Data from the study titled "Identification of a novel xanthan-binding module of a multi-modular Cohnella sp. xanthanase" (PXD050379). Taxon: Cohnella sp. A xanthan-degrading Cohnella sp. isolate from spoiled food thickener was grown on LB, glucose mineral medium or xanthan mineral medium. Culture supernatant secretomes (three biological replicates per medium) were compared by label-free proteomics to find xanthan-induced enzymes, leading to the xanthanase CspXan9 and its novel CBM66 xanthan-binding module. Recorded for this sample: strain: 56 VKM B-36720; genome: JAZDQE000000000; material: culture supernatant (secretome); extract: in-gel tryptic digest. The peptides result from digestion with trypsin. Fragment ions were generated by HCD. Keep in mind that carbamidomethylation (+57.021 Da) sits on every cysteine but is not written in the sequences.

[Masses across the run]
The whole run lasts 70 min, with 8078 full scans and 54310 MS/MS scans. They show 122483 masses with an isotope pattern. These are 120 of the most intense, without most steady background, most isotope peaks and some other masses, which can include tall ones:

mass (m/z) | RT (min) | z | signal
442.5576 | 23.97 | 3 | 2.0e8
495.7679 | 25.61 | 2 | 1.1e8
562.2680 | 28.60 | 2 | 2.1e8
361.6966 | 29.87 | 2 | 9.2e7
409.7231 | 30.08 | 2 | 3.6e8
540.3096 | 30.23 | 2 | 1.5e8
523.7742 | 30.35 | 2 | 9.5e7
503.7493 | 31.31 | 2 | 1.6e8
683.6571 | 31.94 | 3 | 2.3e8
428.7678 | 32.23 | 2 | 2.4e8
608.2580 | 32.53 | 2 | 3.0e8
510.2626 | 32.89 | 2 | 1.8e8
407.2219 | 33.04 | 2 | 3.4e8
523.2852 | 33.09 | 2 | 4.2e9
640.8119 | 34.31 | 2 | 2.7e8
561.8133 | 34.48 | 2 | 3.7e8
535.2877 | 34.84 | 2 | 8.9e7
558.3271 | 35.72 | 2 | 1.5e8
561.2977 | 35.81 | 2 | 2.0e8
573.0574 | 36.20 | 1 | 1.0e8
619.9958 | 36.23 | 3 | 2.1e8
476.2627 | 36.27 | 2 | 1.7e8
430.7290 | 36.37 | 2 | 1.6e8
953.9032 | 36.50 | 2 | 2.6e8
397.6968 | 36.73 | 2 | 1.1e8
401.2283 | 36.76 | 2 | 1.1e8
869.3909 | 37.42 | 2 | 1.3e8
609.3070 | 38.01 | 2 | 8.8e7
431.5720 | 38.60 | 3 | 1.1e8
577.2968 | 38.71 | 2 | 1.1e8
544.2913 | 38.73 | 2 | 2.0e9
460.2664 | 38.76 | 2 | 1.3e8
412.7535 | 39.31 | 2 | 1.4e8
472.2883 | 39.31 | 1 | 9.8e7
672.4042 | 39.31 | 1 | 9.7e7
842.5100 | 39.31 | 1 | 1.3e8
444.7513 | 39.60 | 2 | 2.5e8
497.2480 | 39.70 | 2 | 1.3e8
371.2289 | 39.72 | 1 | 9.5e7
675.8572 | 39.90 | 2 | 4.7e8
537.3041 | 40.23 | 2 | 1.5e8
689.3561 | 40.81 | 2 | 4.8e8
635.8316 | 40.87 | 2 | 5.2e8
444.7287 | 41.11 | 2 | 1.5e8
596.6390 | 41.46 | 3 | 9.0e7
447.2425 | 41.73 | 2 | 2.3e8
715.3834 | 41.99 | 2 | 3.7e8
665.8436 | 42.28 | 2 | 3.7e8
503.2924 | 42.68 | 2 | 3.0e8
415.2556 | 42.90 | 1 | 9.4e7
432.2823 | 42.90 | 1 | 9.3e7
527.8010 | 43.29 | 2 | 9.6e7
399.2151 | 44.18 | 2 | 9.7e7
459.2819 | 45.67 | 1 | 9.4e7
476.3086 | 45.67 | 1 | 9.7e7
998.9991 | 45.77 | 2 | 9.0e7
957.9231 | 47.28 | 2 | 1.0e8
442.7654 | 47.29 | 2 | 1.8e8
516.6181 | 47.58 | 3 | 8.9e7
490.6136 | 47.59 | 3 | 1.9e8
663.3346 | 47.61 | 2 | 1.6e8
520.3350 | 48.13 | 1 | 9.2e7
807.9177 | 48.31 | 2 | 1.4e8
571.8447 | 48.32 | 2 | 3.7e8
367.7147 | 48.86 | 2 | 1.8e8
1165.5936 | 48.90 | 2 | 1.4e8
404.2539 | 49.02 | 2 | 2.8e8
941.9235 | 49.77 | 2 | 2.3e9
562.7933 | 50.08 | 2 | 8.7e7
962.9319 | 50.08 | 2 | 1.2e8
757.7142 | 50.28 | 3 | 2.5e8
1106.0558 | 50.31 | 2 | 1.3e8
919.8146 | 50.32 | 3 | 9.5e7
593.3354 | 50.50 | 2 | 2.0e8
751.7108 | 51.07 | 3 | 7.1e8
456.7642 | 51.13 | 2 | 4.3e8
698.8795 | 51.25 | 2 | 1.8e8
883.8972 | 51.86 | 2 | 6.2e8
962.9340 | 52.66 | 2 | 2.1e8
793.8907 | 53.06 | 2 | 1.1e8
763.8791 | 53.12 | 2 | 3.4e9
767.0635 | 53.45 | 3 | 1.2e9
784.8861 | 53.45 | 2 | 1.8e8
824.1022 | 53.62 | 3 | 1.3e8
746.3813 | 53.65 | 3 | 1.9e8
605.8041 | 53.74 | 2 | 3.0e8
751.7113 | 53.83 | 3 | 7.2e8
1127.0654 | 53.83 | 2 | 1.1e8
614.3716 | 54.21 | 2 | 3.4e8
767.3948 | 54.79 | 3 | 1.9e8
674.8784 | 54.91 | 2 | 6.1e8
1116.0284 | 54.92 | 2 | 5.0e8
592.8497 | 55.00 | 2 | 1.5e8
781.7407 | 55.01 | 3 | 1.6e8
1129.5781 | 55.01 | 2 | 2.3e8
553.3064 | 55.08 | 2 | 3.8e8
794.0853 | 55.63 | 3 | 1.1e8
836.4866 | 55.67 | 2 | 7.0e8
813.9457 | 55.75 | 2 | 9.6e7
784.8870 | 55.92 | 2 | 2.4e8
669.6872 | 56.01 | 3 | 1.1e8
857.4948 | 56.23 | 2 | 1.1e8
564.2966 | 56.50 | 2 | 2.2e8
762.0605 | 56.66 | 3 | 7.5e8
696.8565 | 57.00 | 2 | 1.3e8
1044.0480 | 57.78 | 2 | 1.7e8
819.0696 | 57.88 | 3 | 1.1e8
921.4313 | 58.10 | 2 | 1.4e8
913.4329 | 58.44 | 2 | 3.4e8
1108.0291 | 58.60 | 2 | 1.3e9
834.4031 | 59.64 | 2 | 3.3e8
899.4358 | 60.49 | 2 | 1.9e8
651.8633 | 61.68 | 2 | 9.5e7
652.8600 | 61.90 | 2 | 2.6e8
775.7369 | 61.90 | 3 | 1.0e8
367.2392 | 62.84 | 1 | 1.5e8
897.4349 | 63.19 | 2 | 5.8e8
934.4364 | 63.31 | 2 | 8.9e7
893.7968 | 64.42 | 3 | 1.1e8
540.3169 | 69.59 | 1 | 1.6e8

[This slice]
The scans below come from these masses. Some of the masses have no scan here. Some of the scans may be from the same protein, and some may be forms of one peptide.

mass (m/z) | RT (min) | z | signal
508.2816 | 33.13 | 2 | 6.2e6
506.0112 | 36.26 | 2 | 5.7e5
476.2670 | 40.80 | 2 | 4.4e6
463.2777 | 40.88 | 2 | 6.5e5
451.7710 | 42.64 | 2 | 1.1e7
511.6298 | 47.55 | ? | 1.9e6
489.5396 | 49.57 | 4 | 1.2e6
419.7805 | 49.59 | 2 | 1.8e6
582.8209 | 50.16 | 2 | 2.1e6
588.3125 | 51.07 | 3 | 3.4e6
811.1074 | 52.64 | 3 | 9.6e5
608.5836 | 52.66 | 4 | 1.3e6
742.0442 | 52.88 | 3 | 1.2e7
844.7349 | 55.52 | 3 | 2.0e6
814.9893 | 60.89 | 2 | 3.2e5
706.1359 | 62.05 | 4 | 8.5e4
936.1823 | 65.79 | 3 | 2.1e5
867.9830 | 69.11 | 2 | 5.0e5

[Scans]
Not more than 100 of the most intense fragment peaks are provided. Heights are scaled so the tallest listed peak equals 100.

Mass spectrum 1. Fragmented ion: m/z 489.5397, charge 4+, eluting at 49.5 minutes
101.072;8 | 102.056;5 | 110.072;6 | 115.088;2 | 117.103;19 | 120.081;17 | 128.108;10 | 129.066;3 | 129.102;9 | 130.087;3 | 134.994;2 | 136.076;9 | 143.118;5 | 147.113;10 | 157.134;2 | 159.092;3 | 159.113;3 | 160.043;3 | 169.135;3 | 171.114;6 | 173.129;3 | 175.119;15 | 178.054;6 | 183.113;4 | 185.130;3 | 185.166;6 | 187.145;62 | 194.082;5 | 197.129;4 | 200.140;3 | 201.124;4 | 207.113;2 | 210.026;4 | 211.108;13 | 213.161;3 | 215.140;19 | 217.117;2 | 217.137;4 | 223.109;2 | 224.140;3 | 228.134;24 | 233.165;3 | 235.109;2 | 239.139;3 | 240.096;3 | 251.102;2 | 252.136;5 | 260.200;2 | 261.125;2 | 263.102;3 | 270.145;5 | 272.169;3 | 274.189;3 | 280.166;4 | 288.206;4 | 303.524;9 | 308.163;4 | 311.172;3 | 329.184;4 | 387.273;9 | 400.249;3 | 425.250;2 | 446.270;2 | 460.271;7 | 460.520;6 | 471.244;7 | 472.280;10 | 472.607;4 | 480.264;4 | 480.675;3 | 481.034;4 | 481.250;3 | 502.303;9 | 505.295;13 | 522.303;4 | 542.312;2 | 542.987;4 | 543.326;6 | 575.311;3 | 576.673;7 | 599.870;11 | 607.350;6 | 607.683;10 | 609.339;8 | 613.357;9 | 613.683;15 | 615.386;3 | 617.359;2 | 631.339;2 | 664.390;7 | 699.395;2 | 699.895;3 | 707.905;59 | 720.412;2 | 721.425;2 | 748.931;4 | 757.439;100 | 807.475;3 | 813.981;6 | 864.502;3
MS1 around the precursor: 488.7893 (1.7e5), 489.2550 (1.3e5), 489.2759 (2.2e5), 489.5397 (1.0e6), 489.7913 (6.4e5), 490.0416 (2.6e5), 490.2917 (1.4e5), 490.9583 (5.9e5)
Top candidate: VQTIVN(deam)ELKGEKIDIVR
Posterior probability: 0.95
Runners-up: -
Source protein: Transcription termination/antitermination protein NusA (nusA, A0ABT6TH69, Cohnella hashimotonis)
Identified fragments:
101.07	immonium Q
102.06	immonium E
175.12	y1
200.14	a2
211.11	b2-NH3
228.13	b2
274.19	y2
311.17	b3-H2O
329.18	b3
387.27	y3
502.30	y4
505.30	y13+++
542.31	b10++
542.99	y14+++
543.33	y14+++ iso1
576.67	y15+++
615.39	y5
699.40	y12-NH3++
699.90	y12-NH3++ iso1
707.91	y12++
748.93	y13-NH3++
757.44	y13++
813.98	y14++
864.50	y15++

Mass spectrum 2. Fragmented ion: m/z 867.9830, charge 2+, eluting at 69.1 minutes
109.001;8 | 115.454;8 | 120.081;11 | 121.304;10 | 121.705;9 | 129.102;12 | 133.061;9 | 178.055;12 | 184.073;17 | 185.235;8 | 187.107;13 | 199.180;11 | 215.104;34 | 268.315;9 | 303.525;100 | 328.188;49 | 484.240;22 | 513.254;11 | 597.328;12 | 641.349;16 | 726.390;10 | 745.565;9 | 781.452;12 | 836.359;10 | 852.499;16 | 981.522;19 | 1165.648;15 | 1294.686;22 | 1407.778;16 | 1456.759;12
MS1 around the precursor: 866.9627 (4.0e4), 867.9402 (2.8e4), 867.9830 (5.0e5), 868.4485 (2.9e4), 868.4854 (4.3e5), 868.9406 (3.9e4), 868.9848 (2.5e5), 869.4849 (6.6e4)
Top candidate: DVLIEAIEAALISSYK
Posterior probability: 0.99
Runners-up: -
Source protein: Transcription termination/antitermination protein NusA (nusA, A0ABT6TH69, Cohnella hashimotonis)
Identified fragments:
129.10	y1-H2O
187.11	a2
215.10	b2
328.19	b3
484.24	y4
597.33	y5
641.35	b6
781.45	y7
852.50	y8
981.52	y9
1165.65	y11
1294.69	y12
1407.78	y13

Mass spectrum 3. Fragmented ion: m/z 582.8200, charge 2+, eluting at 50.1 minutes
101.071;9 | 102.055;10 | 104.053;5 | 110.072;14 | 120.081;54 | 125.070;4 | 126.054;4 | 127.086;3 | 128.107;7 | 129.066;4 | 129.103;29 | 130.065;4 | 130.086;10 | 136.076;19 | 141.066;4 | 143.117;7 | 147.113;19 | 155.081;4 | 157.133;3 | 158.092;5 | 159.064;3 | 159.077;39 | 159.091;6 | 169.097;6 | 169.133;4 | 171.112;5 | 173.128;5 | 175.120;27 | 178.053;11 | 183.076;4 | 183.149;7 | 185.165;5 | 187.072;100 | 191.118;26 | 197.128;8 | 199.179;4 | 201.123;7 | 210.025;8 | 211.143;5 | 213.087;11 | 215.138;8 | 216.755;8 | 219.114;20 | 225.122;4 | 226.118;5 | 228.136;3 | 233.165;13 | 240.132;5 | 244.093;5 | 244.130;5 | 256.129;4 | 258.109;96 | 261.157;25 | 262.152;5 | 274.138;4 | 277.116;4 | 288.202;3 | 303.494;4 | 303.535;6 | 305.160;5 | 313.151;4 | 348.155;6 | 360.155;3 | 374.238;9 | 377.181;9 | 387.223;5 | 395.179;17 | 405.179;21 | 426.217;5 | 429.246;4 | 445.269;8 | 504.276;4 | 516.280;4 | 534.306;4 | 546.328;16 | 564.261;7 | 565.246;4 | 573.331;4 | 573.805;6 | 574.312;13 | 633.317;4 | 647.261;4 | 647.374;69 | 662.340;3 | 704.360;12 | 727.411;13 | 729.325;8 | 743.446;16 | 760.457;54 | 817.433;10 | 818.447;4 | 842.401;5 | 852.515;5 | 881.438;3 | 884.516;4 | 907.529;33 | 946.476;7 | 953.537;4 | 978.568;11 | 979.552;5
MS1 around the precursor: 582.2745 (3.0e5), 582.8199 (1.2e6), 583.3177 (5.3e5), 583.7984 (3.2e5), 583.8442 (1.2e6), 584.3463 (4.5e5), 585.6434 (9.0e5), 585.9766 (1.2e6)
Top candidate: DAAFITTALNK
Posterior probability: 0.99
Runners-up: -
Source protein: Glycoside hydrolase family 15 protein (KB449_24760, A0ABT6TMW3, Cohnella hashimotonis)
Identified fragments:
120.08	immonium F
129.10	y1-H2O
130.09	y1-NH3
147.11	y1
159.08	a2
187.07	b2
191.12	int. AF-CO
197.13	int. IT-H2O
215.14	int. IT
219.11	int. AF
228.14	int. LN
244.13	y2-NH3
256.13	int. TTA-H2O
258.11	b3
261.16	y2
274.14	int. TTA
374.24	y3
377.18	a4
387.22	int. ITTA
405.18	b4
546.33	y5
574.31	precursor-NH3++
647.37	y6
760.46	y7
907.53	y8
978.57	y9

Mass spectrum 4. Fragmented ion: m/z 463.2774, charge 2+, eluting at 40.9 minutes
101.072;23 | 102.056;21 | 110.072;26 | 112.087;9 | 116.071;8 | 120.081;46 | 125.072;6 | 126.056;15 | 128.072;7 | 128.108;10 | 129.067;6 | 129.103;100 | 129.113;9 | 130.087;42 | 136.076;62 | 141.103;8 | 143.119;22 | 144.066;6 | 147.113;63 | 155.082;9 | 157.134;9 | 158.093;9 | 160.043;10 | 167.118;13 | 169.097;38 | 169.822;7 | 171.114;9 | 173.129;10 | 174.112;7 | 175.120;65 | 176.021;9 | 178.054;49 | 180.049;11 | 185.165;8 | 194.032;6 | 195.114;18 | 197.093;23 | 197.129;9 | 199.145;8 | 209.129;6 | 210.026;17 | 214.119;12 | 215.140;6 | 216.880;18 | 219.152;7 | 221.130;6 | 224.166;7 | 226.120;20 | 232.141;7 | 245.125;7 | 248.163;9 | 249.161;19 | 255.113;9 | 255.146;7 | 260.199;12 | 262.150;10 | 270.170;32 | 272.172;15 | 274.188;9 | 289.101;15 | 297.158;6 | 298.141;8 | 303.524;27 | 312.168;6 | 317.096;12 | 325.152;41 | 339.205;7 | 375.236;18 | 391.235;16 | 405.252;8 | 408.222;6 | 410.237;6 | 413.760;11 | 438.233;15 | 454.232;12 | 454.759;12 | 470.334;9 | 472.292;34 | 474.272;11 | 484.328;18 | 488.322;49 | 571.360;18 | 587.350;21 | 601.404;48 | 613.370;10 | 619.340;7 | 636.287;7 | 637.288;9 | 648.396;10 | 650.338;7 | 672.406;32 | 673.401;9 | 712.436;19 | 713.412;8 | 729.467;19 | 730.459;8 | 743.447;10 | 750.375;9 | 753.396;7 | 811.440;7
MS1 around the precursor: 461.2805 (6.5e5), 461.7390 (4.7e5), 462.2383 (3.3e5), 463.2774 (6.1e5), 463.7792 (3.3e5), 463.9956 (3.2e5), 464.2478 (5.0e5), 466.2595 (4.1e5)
Top candidate: (ac)-GPQIILSR
Posterior probability: 0.90
Runners-up: -
Source protein: Transcription termination/antitermination protein NusA (nusA, A0ABT6TH69, Cohnella hashimotonis)
Identified fragments:
101.07	immonium Q
112.09	immonium R-NH3
129.11	immonium R
158.09	y1-NH3
169.10	a2
175.12	y1
197.09	b2
245.13	y2-NH3
262.15	y2
297.16	a3
325.15	b3
339.21	int. PQI
375.24	y3
405.25	y7-NH3++
413.76	y7++
438.23	b4
454.76	precursor-NH3++
488.32	y4
601.40	y5
712.44	y6-NH3
729.47	y6

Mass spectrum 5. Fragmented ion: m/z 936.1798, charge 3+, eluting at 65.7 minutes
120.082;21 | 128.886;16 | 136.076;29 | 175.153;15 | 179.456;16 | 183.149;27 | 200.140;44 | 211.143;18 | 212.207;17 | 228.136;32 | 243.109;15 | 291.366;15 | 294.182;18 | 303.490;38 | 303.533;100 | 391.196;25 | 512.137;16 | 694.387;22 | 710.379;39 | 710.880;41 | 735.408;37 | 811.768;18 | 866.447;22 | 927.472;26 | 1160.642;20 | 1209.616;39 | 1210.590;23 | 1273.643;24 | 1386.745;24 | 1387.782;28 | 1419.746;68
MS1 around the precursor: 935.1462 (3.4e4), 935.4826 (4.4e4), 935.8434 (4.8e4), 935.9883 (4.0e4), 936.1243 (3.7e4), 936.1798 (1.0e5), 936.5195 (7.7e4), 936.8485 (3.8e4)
Top candidate: NLYVDLGKVEAALPLTELMPTDKFK selected as M+1
Posterior probability: 0.60
Runners-up: NLYVDLGKVEAALPITELMPTDKFK selected as M+1, 0.25
The sequence fits with Ile and with Leu.
Source protein: Transcription termination/antitermination protein NusA (nusA, A0ABT6TH69, Cohnella hashimotonis)
Identified fragments for the leading candidate:
120.08	immonium F
136.08	immonium Y
183.15	int. LP-CO
200.14	a2
211.14	int. LP
228.14	b2
294.18	y2
391.20	b3
710.38	y12++
710.88	y12++ iso1
735.41	y6
866.45	y7
1209.62	y10
1386.75	b13
1419.75	y12

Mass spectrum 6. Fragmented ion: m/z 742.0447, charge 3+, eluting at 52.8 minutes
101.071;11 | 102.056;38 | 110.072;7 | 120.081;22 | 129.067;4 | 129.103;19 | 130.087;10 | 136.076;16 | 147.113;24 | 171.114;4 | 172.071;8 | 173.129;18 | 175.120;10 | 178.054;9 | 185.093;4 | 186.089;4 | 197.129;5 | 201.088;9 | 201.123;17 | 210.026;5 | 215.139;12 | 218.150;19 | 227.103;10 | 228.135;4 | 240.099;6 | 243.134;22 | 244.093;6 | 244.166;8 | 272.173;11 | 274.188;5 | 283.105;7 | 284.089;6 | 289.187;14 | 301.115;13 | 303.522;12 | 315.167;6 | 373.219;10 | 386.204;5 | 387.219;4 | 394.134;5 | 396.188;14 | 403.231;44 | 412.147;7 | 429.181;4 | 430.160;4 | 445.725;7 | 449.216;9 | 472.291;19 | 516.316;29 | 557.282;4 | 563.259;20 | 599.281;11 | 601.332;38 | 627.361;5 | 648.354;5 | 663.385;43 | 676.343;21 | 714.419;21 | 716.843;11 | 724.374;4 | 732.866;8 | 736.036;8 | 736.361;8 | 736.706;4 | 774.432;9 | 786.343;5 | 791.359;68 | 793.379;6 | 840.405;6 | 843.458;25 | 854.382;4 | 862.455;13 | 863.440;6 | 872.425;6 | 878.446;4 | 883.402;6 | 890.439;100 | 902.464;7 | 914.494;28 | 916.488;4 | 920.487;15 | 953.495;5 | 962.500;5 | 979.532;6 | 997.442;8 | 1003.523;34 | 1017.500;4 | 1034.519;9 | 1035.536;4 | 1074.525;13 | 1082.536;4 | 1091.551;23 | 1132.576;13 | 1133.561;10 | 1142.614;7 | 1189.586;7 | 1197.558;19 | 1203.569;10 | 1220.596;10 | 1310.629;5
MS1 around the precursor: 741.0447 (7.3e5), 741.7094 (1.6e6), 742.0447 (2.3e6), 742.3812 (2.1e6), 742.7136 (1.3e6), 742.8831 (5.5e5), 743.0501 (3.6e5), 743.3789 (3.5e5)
Top candidate: SINPHYQIEDIAEIEVTPR
Posterior probability: 0.90
Runners-up: -
Source protein: Transcription termination/antitermination protein NusA (nusA, A0ABT6TH69, Cohnella hashimotonis)
Identified fragments:
101.07	immonium Q
102.06	immonium E
110.07	immonium H
136.08	immonium Y
173.13	a2
175.12	y1
201.12	b2
228.14	y4-NH3++
272.17	y2
315.17	b3
373.22	y3
472.29	y4
599.28	b10++
601.33	y5
714.42	y6
736.04	precursor-H2O+++
736.36	precursor-NH3+++
840.41	b7
843.46	y7
914.49	y8
953.50	b8
1082.54	b9
1142.61	y10
1197.56	b10
1310.63	b11

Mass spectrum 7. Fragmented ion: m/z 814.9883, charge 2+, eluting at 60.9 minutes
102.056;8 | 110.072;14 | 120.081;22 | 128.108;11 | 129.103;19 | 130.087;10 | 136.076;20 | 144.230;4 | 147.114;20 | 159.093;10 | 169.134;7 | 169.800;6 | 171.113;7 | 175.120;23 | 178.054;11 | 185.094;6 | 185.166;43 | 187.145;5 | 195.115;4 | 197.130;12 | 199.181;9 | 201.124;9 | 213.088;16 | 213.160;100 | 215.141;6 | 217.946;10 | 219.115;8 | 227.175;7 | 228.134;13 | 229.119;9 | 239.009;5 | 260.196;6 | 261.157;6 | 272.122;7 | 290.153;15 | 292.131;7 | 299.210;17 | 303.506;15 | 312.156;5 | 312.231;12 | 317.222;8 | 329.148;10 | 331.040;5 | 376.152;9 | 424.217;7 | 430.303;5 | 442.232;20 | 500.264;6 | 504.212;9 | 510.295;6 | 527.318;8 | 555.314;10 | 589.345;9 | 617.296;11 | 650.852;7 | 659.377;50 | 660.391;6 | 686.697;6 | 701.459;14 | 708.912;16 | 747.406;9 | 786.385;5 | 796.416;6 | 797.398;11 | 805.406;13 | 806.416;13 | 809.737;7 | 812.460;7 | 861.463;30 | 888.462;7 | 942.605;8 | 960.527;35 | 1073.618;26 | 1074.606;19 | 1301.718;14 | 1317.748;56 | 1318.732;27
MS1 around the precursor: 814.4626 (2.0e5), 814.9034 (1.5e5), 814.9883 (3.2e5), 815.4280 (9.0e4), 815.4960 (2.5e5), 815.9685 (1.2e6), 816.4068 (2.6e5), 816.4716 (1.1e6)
Top candidate: VIVPDYQLSLAIGIK
Posterior probability: 0.98
Runners-up: -
Source protein: Transcription termination/antitermination protein NusA (nusA, A0ABT6TH69, Cohnella hashimotonis)
Identified fragments:
129.10	y1-H2O
130.09	y1-NH3
136.08	immonium Y
147.11	y1
185.17	a2
213.16	b2
260.20	y2
299.21	y3-H2O
312.16	int. VPD
312.23	b3
317.22	y3
376.15	int. PDY
430.30	y4
504.21	int. PDYQ
617.30	int. PDYQL
659.38	y12++
701.46	y7
708.91	y13++
942.61	y9
1317.75	y12

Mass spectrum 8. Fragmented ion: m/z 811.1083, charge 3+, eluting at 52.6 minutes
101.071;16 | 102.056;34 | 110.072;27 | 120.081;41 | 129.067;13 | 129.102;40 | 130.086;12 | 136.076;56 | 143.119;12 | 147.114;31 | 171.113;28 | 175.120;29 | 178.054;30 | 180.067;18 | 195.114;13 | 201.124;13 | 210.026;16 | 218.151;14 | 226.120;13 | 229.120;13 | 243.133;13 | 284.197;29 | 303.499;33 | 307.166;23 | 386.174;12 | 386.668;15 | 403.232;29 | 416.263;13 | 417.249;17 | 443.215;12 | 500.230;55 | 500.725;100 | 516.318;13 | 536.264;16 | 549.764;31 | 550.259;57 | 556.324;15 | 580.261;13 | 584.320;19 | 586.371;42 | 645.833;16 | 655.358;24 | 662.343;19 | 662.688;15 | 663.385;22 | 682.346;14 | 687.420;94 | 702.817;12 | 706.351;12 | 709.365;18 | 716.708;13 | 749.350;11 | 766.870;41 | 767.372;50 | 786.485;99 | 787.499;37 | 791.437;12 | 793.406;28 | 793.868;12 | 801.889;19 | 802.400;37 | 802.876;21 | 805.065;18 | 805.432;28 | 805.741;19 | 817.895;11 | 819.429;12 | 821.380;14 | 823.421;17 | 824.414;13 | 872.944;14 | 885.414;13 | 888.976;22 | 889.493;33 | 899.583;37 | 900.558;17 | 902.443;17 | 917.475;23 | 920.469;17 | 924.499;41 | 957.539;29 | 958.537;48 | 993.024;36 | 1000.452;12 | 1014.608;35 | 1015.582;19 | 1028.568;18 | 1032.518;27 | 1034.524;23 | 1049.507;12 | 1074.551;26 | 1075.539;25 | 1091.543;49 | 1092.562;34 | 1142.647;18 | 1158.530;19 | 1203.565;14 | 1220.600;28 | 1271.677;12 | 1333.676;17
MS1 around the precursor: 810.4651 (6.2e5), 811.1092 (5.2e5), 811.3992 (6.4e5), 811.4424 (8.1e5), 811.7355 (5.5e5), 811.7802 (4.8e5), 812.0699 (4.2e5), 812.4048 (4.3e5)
Top candidate: GLIYHAYVDKEQDIVTGIIQR
Posterior probability: 0.99
Runners-up: -
Source protein: Transcription termination/antitermination protein NusA (nusA, A0ABT6TH69, Cohnella hashimotonis)
Identified fragments:
101.07	immonium Q
102.06	immonium E
110.07	immonium H
136.08	immonium Y
143.12	a2
171.11	b2
175.12	y1
284.20	b3
416.26	y3
556.32	a5
584.32	b5
586.37	y5
655.36	b6
687.42	y6
709.37	b12++
716.71	y18+++
766.87	b13++
767.37	b13++ iso1
786.49	y7
805.43	precursor-NH3+++
823.42	b14++
872.94	b15++
888.98	y15++
889.49	a8
899.58	y8
917.48	b8
924.50	y16++
993.02	y17++
1014.61	y9
1032.52	b9
1074.55	y18++
1142.65	y10
1271.68	y11

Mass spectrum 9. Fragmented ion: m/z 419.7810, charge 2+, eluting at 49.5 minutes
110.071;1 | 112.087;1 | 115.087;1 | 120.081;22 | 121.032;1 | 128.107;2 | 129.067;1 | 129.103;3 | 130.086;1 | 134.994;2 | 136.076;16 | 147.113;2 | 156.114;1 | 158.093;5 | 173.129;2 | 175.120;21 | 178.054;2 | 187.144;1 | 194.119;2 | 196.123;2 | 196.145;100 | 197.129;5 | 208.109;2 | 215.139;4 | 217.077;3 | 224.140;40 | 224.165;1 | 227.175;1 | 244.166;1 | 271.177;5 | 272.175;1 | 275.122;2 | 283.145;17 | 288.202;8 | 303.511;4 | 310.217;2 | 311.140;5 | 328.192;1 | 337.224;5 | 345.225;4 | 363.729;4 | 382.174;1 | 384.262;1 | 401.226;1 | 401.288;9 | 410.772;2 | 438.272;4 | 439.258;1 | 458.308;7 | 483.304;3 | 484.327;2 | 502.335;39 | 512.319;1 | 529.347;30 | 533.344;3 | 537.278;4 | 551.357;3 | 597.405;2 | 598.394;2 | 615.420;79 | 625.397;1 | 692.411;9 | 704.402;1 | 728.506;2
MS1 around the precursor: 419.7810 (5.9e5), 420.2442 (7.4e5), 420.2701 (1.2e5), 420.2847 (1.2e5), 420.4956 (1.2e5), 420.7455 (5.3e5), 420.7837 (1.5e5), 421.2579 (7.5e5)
Top candidate: QLPVLIR
Posterior probability: 0.35
Runners-up: other, 0.65
Source protein: Glycosyltransferase (KB449_35505, A0ABT6TTV3, Cohnella hashimotonis), if the peptide is right
Identified fragments:
112.09	immonium R-NH3
158.09	y1-NH3
175.12	y1
224.14	b2-H2O
271.18	y2-NH3
288.20	y2
384.26	y3-NH3
401.29	y3
410.77	precursor-H2O++
438.27	b4
533.34	b5-H2O
551.36	b5
597.41	y5

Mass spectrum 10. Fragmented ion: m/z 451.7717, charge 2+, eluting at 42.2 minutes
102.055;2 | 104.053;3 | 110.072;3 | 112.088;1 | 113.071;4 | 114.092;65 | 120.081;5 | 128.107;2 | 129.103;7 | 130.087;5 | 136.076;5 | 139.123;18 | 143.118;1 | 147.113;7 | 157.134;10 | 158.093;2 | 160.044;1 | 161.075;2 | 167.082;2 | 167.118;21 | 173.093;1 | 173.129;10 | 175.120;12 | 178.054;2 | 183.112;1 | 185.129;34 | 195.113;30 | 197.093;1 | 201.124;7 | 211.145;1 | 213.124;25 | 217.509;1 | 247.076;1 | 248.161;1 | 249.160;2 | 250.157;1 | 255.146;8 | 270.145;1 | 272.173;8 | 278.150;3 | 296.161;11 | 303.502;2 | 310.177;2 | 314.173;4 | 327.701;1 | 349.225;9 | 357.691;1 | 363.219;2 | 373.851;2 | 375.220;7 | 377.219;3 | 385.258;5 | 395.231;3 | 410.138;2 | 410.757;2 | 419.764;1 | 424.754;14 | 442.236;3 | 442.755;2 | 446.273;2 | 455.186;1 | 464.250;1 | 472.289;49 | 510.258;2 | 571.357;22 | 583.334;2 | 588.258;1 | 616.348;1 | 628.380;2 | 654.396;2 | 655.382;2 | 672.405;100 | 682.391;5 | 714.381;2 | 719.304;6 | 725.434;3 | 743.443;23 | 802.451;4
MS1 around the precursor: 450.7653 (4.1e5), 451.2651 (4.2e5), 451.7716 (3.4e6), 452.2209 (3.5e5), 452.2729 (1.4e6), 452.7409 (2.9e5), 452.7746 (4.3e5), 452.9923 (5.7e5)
Top candidate: unassigned

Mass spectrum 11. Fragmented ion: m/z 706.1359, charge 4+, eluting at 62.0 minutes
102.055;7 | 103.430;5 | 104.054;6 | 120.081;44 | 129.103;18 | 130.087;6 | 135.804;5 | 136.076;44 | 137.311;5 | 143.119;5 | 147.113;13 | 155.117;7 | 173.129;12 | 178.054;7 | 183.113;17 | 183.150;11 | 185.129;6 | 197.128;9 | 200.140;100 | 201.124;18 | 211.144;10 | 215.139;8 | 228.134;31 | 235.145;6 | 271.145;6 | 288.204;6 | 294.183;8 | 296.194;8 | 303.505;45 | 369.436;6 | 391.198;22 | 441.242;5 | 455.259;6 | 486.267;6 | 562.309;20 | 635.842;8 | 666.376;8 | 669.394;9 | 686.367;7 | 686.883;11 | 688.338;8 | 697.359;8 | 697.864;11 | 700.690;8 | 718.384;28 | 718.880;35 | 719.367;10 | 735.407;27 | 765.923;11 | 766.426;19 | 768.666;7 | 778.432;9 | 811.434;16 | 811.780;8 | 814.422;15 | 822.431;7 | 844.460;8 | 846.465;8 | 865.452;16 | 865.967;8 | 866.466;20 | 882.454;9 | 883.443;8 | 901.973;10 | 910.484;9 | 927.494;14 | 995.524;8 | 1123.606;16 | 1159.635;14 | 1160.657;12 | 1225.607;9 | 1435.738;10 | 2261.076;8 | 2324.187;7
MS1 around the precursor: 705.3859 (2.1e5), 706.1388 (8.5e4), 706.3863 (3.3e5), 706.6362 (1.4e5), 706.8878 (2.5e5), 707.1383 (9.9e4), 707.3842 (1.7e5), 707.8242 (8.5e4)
Top candidate: NLYVDLGKVEAALPLTELM(ox)PTDKFK
Posterior probability: 0.60
Runners-up: NLYVDLGKVEAALPITELM(ox)PTDKFK, 0.30
The sequence fits with Ile and with Leu.
Source protein: Transcription termination/antitermination protein NusA (nusA, A0ABT6TH69, Cohnella hashimotonis)
Identified fragments for the leading candidate:
102.06	immonium E
104.05	immonium M
120.08	immonium F
129.10	y1-H2O
130.09	y1-NH3
136.08	immonium Y
147.11	y1
183.15	int. LP-CO
185.13	int. AL
197.13	int. LT-H2O
200.14	a2
211.14	int. LP
215.14	int. LT
228.13	b2
294.18	y2
391.20	b3
718.38	b6
735.41	y6
765.92	y13-H2O++
766.43	y13-H2O++ iso1
865.45	y23+++
882.45	y7
901.97	y16-NH3++
910.48	y16++
995.52	y8
1225.61	y10
1435.74	y12

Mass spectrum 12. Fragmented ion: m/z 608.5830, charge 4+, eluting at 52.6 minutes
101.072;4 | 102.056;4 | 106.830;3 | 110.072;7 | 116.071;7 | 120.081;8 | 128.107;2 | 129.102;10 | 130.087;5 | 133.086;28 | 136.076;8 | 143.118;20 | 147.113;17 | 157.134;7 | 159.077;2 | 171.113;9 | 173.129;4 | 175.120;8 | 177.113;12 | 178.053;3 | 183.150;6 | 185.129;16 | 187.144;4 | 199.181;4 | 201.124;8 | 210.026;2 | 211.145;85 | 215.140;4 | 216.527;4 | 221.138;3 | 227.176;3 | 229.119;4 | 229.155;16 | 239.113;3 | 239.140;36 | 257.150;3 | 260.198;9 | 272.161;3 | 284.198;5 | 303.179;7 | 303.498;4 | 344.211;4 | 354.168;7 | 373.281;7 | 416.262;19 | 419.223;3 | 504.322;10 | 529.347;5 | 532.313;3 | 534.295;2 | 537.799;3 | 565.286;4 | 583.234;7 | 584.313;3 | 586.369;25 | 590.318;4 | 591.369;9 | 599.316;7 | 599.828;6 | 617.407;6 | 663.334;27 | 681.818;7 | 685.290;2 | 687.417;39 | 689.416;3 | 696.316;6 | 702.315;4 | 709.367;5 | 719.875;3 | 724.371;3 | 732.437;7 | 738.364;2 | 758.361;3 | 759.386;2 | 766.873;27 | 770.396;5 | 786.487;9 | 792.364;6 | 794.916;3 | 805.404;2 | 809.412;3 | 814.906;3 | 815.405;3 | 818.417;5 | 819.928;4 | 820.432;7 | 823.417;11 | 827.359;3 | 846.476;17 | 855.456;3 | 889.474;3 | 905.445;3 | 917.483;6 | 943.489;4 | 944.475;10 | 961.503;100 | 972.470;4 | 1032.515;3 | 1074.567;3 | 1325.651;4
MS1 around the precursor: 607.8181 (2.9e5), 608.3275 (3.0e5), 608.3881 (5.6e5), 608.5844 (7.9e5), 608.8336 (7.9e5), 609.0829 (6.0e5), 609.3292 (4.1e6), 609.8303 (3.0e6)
The same neutral mass as scan 8, in a different charge state and at about the same time. The peaks in common include that scan's b13++, b14++, y1, y3, y5, y6, y7 and y18++.
Top candidate: GLIYHAYVDKEQDIVTGIIQR
Posterior probability: 0.99
Runners-up: -
Source protein: Transcription termination/antitermination protein NusA (nusA, A0ABT6TH69, Cohnella hashimotonis)
Identified fragments:
101.07	immonium Q
102.06	immonium E
110.07	immonium H
136.08	immonium Y
143.12	a2
171.11	b2
175.12	y1
272.16	int. TGI
284.20	b3
303.18	y2
344.21	y6++
416.26	y3
529.35	y4
584.31	b5
586.37	y5
687.42	y6
709.37	b12++
758.36	b13-NH3++
766.87	b13++
786.49	y7
814.91	b14-NH3++
815.41	b14-NH3++ iso1
818.42	b7
823.42	b14++
917.48	b8
1032.52	b9
1074.57	y18++

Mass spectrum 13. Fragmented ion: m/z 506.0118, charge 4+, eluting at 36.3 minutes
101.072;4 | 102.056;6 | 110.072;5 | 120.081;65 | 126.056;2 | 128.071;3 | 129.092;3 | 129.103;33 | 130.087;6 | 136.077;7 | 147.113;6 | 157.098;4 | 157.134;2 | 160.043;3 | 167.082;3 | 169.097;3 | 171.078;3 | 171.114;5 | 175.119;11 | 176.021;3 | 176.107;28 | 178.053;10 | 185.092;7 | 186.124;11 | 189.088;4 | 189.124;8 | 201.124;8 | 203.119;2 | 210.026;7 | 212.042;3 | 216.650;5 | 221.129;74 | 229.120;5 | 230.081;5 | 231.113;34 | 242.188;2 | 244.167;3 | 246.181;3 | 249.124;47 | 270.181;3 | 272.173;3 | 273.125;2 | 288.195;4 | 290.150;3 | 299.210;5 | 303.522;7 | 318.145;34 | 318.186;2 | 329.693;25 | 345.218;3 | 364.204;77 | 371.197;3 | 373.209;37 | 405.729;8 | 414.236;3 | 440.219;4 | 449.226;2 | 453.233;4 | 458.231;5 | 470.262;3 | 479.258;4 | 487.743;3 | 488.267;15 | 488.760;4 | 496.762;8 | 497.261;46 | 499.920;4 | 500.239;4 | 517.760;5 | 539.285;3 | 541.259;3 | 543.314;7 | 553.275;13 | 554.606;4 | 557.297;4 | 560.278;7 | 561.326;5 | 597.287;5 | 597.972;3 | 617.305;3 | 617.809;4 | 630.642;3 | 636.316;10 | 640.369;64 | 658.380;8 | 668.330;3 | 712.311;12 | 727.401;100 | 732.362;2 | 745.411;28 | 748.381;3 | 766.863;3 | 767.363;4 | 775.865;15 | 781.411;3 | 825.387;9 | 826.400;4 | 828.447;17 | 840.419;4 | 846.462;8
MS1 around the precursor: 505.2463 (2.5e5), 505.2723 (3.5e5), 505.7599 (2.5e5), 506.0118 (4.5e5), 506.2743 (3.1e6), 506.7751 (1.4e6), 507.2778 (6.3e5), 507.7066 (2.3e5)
Top candidate: IDIKSETQAEQEYGRPR selected as M+1
Posterior probability: 0.85
Runners-up: other, 0.15
Source protein: Transcription termination/antitermination protein NusA (nusA, A0ABT6TH69, Cohnella hashimotonis)
Identified fragments:
101.07	immonium Q
102.06	immonium E
136.08	immonium Y
175.12	y1
201.12	a2
229.12	b2
272.17	y2
453.23	y7++
517.76	y8++
553.28	y9++
560.28	y14+++
597.97	y15+++
617.31	y10++
617.81	y10++ iso1
636.32	y16+++
766.86	y13-H2O++
767.36	y13-H2O++ iso1
775.87	y13++

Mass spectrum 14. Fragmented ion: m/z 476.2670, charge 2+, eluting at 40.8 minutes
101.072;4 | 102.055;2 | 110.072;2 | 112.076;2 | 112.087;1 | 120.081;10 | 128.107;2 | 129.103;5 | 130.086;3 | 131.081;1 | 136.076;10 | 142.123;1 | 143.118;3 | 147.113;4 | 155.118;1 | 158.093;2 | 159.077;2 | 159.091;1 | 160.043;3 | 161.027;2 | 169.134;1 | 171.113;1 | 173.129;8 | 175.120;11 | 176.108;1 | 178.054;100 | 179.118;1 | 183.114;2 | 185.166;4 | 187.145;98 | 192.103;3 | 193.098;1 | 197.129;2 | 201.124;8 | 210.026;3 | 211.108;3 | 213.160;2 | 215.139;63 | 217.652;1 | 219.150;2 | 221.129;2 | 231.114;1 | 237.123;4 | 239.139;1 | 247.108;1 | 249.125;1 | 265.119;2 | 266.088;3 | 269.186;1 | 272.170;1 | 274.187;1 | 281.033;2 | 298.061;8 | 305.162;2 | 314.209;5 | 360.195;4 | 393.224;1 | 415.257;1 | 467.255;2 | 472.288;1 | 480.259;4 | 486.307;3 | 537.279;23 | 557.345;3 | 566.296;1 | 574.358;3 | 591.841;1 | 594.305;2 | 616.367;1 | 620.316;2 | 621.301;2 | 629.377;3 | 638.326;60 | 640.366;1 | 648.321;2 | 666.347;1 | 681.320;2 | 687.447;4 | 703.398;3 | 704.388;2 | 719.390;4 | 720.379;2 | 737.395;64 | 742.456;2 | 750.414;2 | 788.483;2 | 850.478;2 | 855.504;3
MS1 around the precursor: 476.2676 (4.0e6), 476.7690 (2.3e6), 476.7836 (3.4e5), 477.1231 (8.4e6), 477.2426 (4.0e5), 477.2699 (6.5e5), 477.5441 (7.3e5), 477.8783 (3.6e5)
Top candidate: TLSLGASFR
Posterior probability: 0.60
Runners-up: other, 0.40
Source protein: Glycoside-pentoside-hexuronide (GPH):cation symporter (KB449_19160, A0ABT6TJT0, Cohnella hashimotonis), if the peptide is right
Identified fragments:
112.09	immonium R-NH3
120.08	immonium F
131.08	int. AS-CO
143.12	int. LG-CO
158.09	y1-NH3
159.08	int. AS
171.11	int. LG
173.13	int. LS-CO
175.12	y1
183.11	int. LS-H2O
187.15	a2
197.13	b2-H2O
201.12	int. LS
215.14	b2
305.16	y2-NH3
314.21	int. LSL
360.20	y7-H2O++
415.26	b4
480.26	y4
537.28	y5
719.39	y7-H2O
737.40	y7
850.48	y8

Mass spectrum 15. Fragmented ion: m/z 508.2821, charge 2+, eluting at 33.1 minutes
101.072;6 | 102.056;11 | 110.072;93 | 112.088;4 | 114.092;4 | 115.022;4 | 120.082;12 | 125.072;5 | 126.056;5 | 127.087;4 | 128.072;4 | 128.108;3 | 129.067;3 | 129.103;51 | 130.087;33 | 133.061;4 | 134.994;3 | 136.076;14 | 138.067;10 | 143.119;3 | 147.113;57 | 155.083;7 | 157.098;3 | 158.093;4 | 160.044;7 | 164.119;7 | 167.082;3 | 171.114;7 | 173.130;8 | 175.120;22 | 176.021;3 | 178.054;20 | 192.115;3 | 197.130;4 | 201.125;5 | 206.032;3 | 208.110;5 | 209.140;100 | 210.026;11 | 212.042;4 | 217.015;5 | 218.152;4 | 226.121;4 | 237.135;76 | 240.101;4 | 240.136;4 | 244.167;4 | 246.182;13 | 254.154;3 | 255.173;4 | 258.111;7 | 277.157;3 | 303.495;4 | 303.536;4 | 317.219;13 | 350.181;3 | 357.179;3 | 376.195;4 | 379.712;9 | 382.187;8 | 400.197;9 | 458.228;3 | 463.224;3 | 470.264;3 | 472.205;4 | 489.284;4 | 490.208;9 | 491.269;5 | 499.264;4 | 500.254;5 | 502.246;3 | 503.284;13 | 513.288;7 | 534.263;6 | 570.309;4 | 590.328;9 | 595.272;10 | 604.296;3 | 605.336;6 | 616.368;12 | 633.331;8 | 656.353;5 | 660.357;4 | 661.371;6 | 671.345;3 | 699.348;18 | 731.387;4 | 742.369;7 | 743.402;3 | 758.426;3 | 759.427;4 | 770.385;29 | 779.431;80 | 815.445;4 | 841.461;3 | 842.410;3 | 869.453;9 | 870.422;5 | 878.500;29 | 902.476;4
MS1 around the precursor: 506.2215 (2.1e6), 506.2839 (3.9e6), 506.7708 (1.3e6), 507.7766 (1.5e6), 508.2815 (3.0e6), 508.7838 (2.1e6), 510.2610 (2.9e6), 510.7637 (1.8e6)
Top candidate: HVYLGEAVK
Posterior probability: 0.99
Runners-up: -
Source protein: chorismate mutase (aroH, A0ABT6TF87, Cohnella hashimotonis)
Identified fragments:
102.06	immonium E
110.07	immonium H
129.10	y1-H2O
130.09	y1-NH3
136.08	immonium Y
143.12	int. LG-CO
147.11	y1
171.11	int. LG
209.14	a2
237.14	b2
240.10	int. GEA-H2O
246.18	y2
258.11	int. GEA
277.16	int. YL
317.22	y3
350.18	b6++
357.18	int. GEAV
382.19	b3-H2O
400.20	b3
503.28	y5
513.29	b4
570.31	b5
616.37	y6
699.35	b6
770.39	b7
779.43	y7
841.46	a8
869.45	b8
878.50	y8

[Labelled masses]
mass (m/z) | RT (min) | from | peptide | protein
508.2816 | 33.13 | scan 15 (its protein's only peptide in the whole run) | HVYLGEAVK | aroH (rests on one peptide)
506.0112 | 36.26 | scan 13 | IDIKSETQAEQEYGRPR selected as M+1 | nusA
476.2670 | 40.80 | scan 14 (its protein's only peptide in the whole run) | TLSLGASFR (uncertain) | Glycoside-pentoside-hexuronide (GPH):cation symporter (A0ABT6TJT0), if the peptide is right (rests on one peptide)
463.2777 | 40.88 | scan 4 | (ac)-GPQIILSR | nusA
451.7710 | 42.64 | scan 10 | no label | -
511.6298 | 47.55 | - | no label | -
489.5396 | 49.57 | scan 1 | VQTIVN(deam)ELKGEKIDIVR | nusA
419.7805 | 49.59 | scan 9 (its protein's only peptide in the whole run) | QLPVLIR (only a guess) | Glycosyltransferase (A0ABT6TTV3), if the peptide is right (rests on one peptide)
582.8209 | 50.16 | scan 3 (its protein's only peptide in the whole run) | DAAFITTALNK | Glycoside hydrolase family 15 protein (A0ABT6TMW3) (rests on one peptide)
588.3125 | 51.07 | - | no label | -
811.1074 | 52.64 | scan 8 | GLIYHAYVDKEQDIVTGIIQR | nusA
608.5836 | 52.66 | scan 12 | GLIYHAYVDKEQDIVTGIIQR | nusA
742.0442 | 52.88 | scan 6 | SINPHYQIEDIAEIEVTPR | nusA
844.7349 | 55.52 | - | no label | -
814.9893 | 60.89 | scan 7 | VIVPDYQLSLAIGIK | nusA
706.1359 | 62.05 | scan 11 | NLYVDLGKVEAALPLTELM(ox)PTDKFK (I or L uncertain) | nusA
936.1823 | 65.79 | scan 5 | NLYVDLGKVEAALPLTELMPTDKFK selected as M+1 (I or L uncertain) | nusA
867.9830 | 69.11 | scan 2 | DVLIEAIEAALISSYK | nusA

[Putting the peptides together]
- Scans 1, 2, 4, 5, 6, 7, 8, 11, 12 and 13: 8 peptides of Transcription termination/antitermination protein NusA (nusA, A0ABT6TH69, Cohnella hashimotonis). These scans cover residues 21-36, 82-100, 124-144, 149-173, 191-198, 258-274, 306-320 and 335-351 of its 365 residues.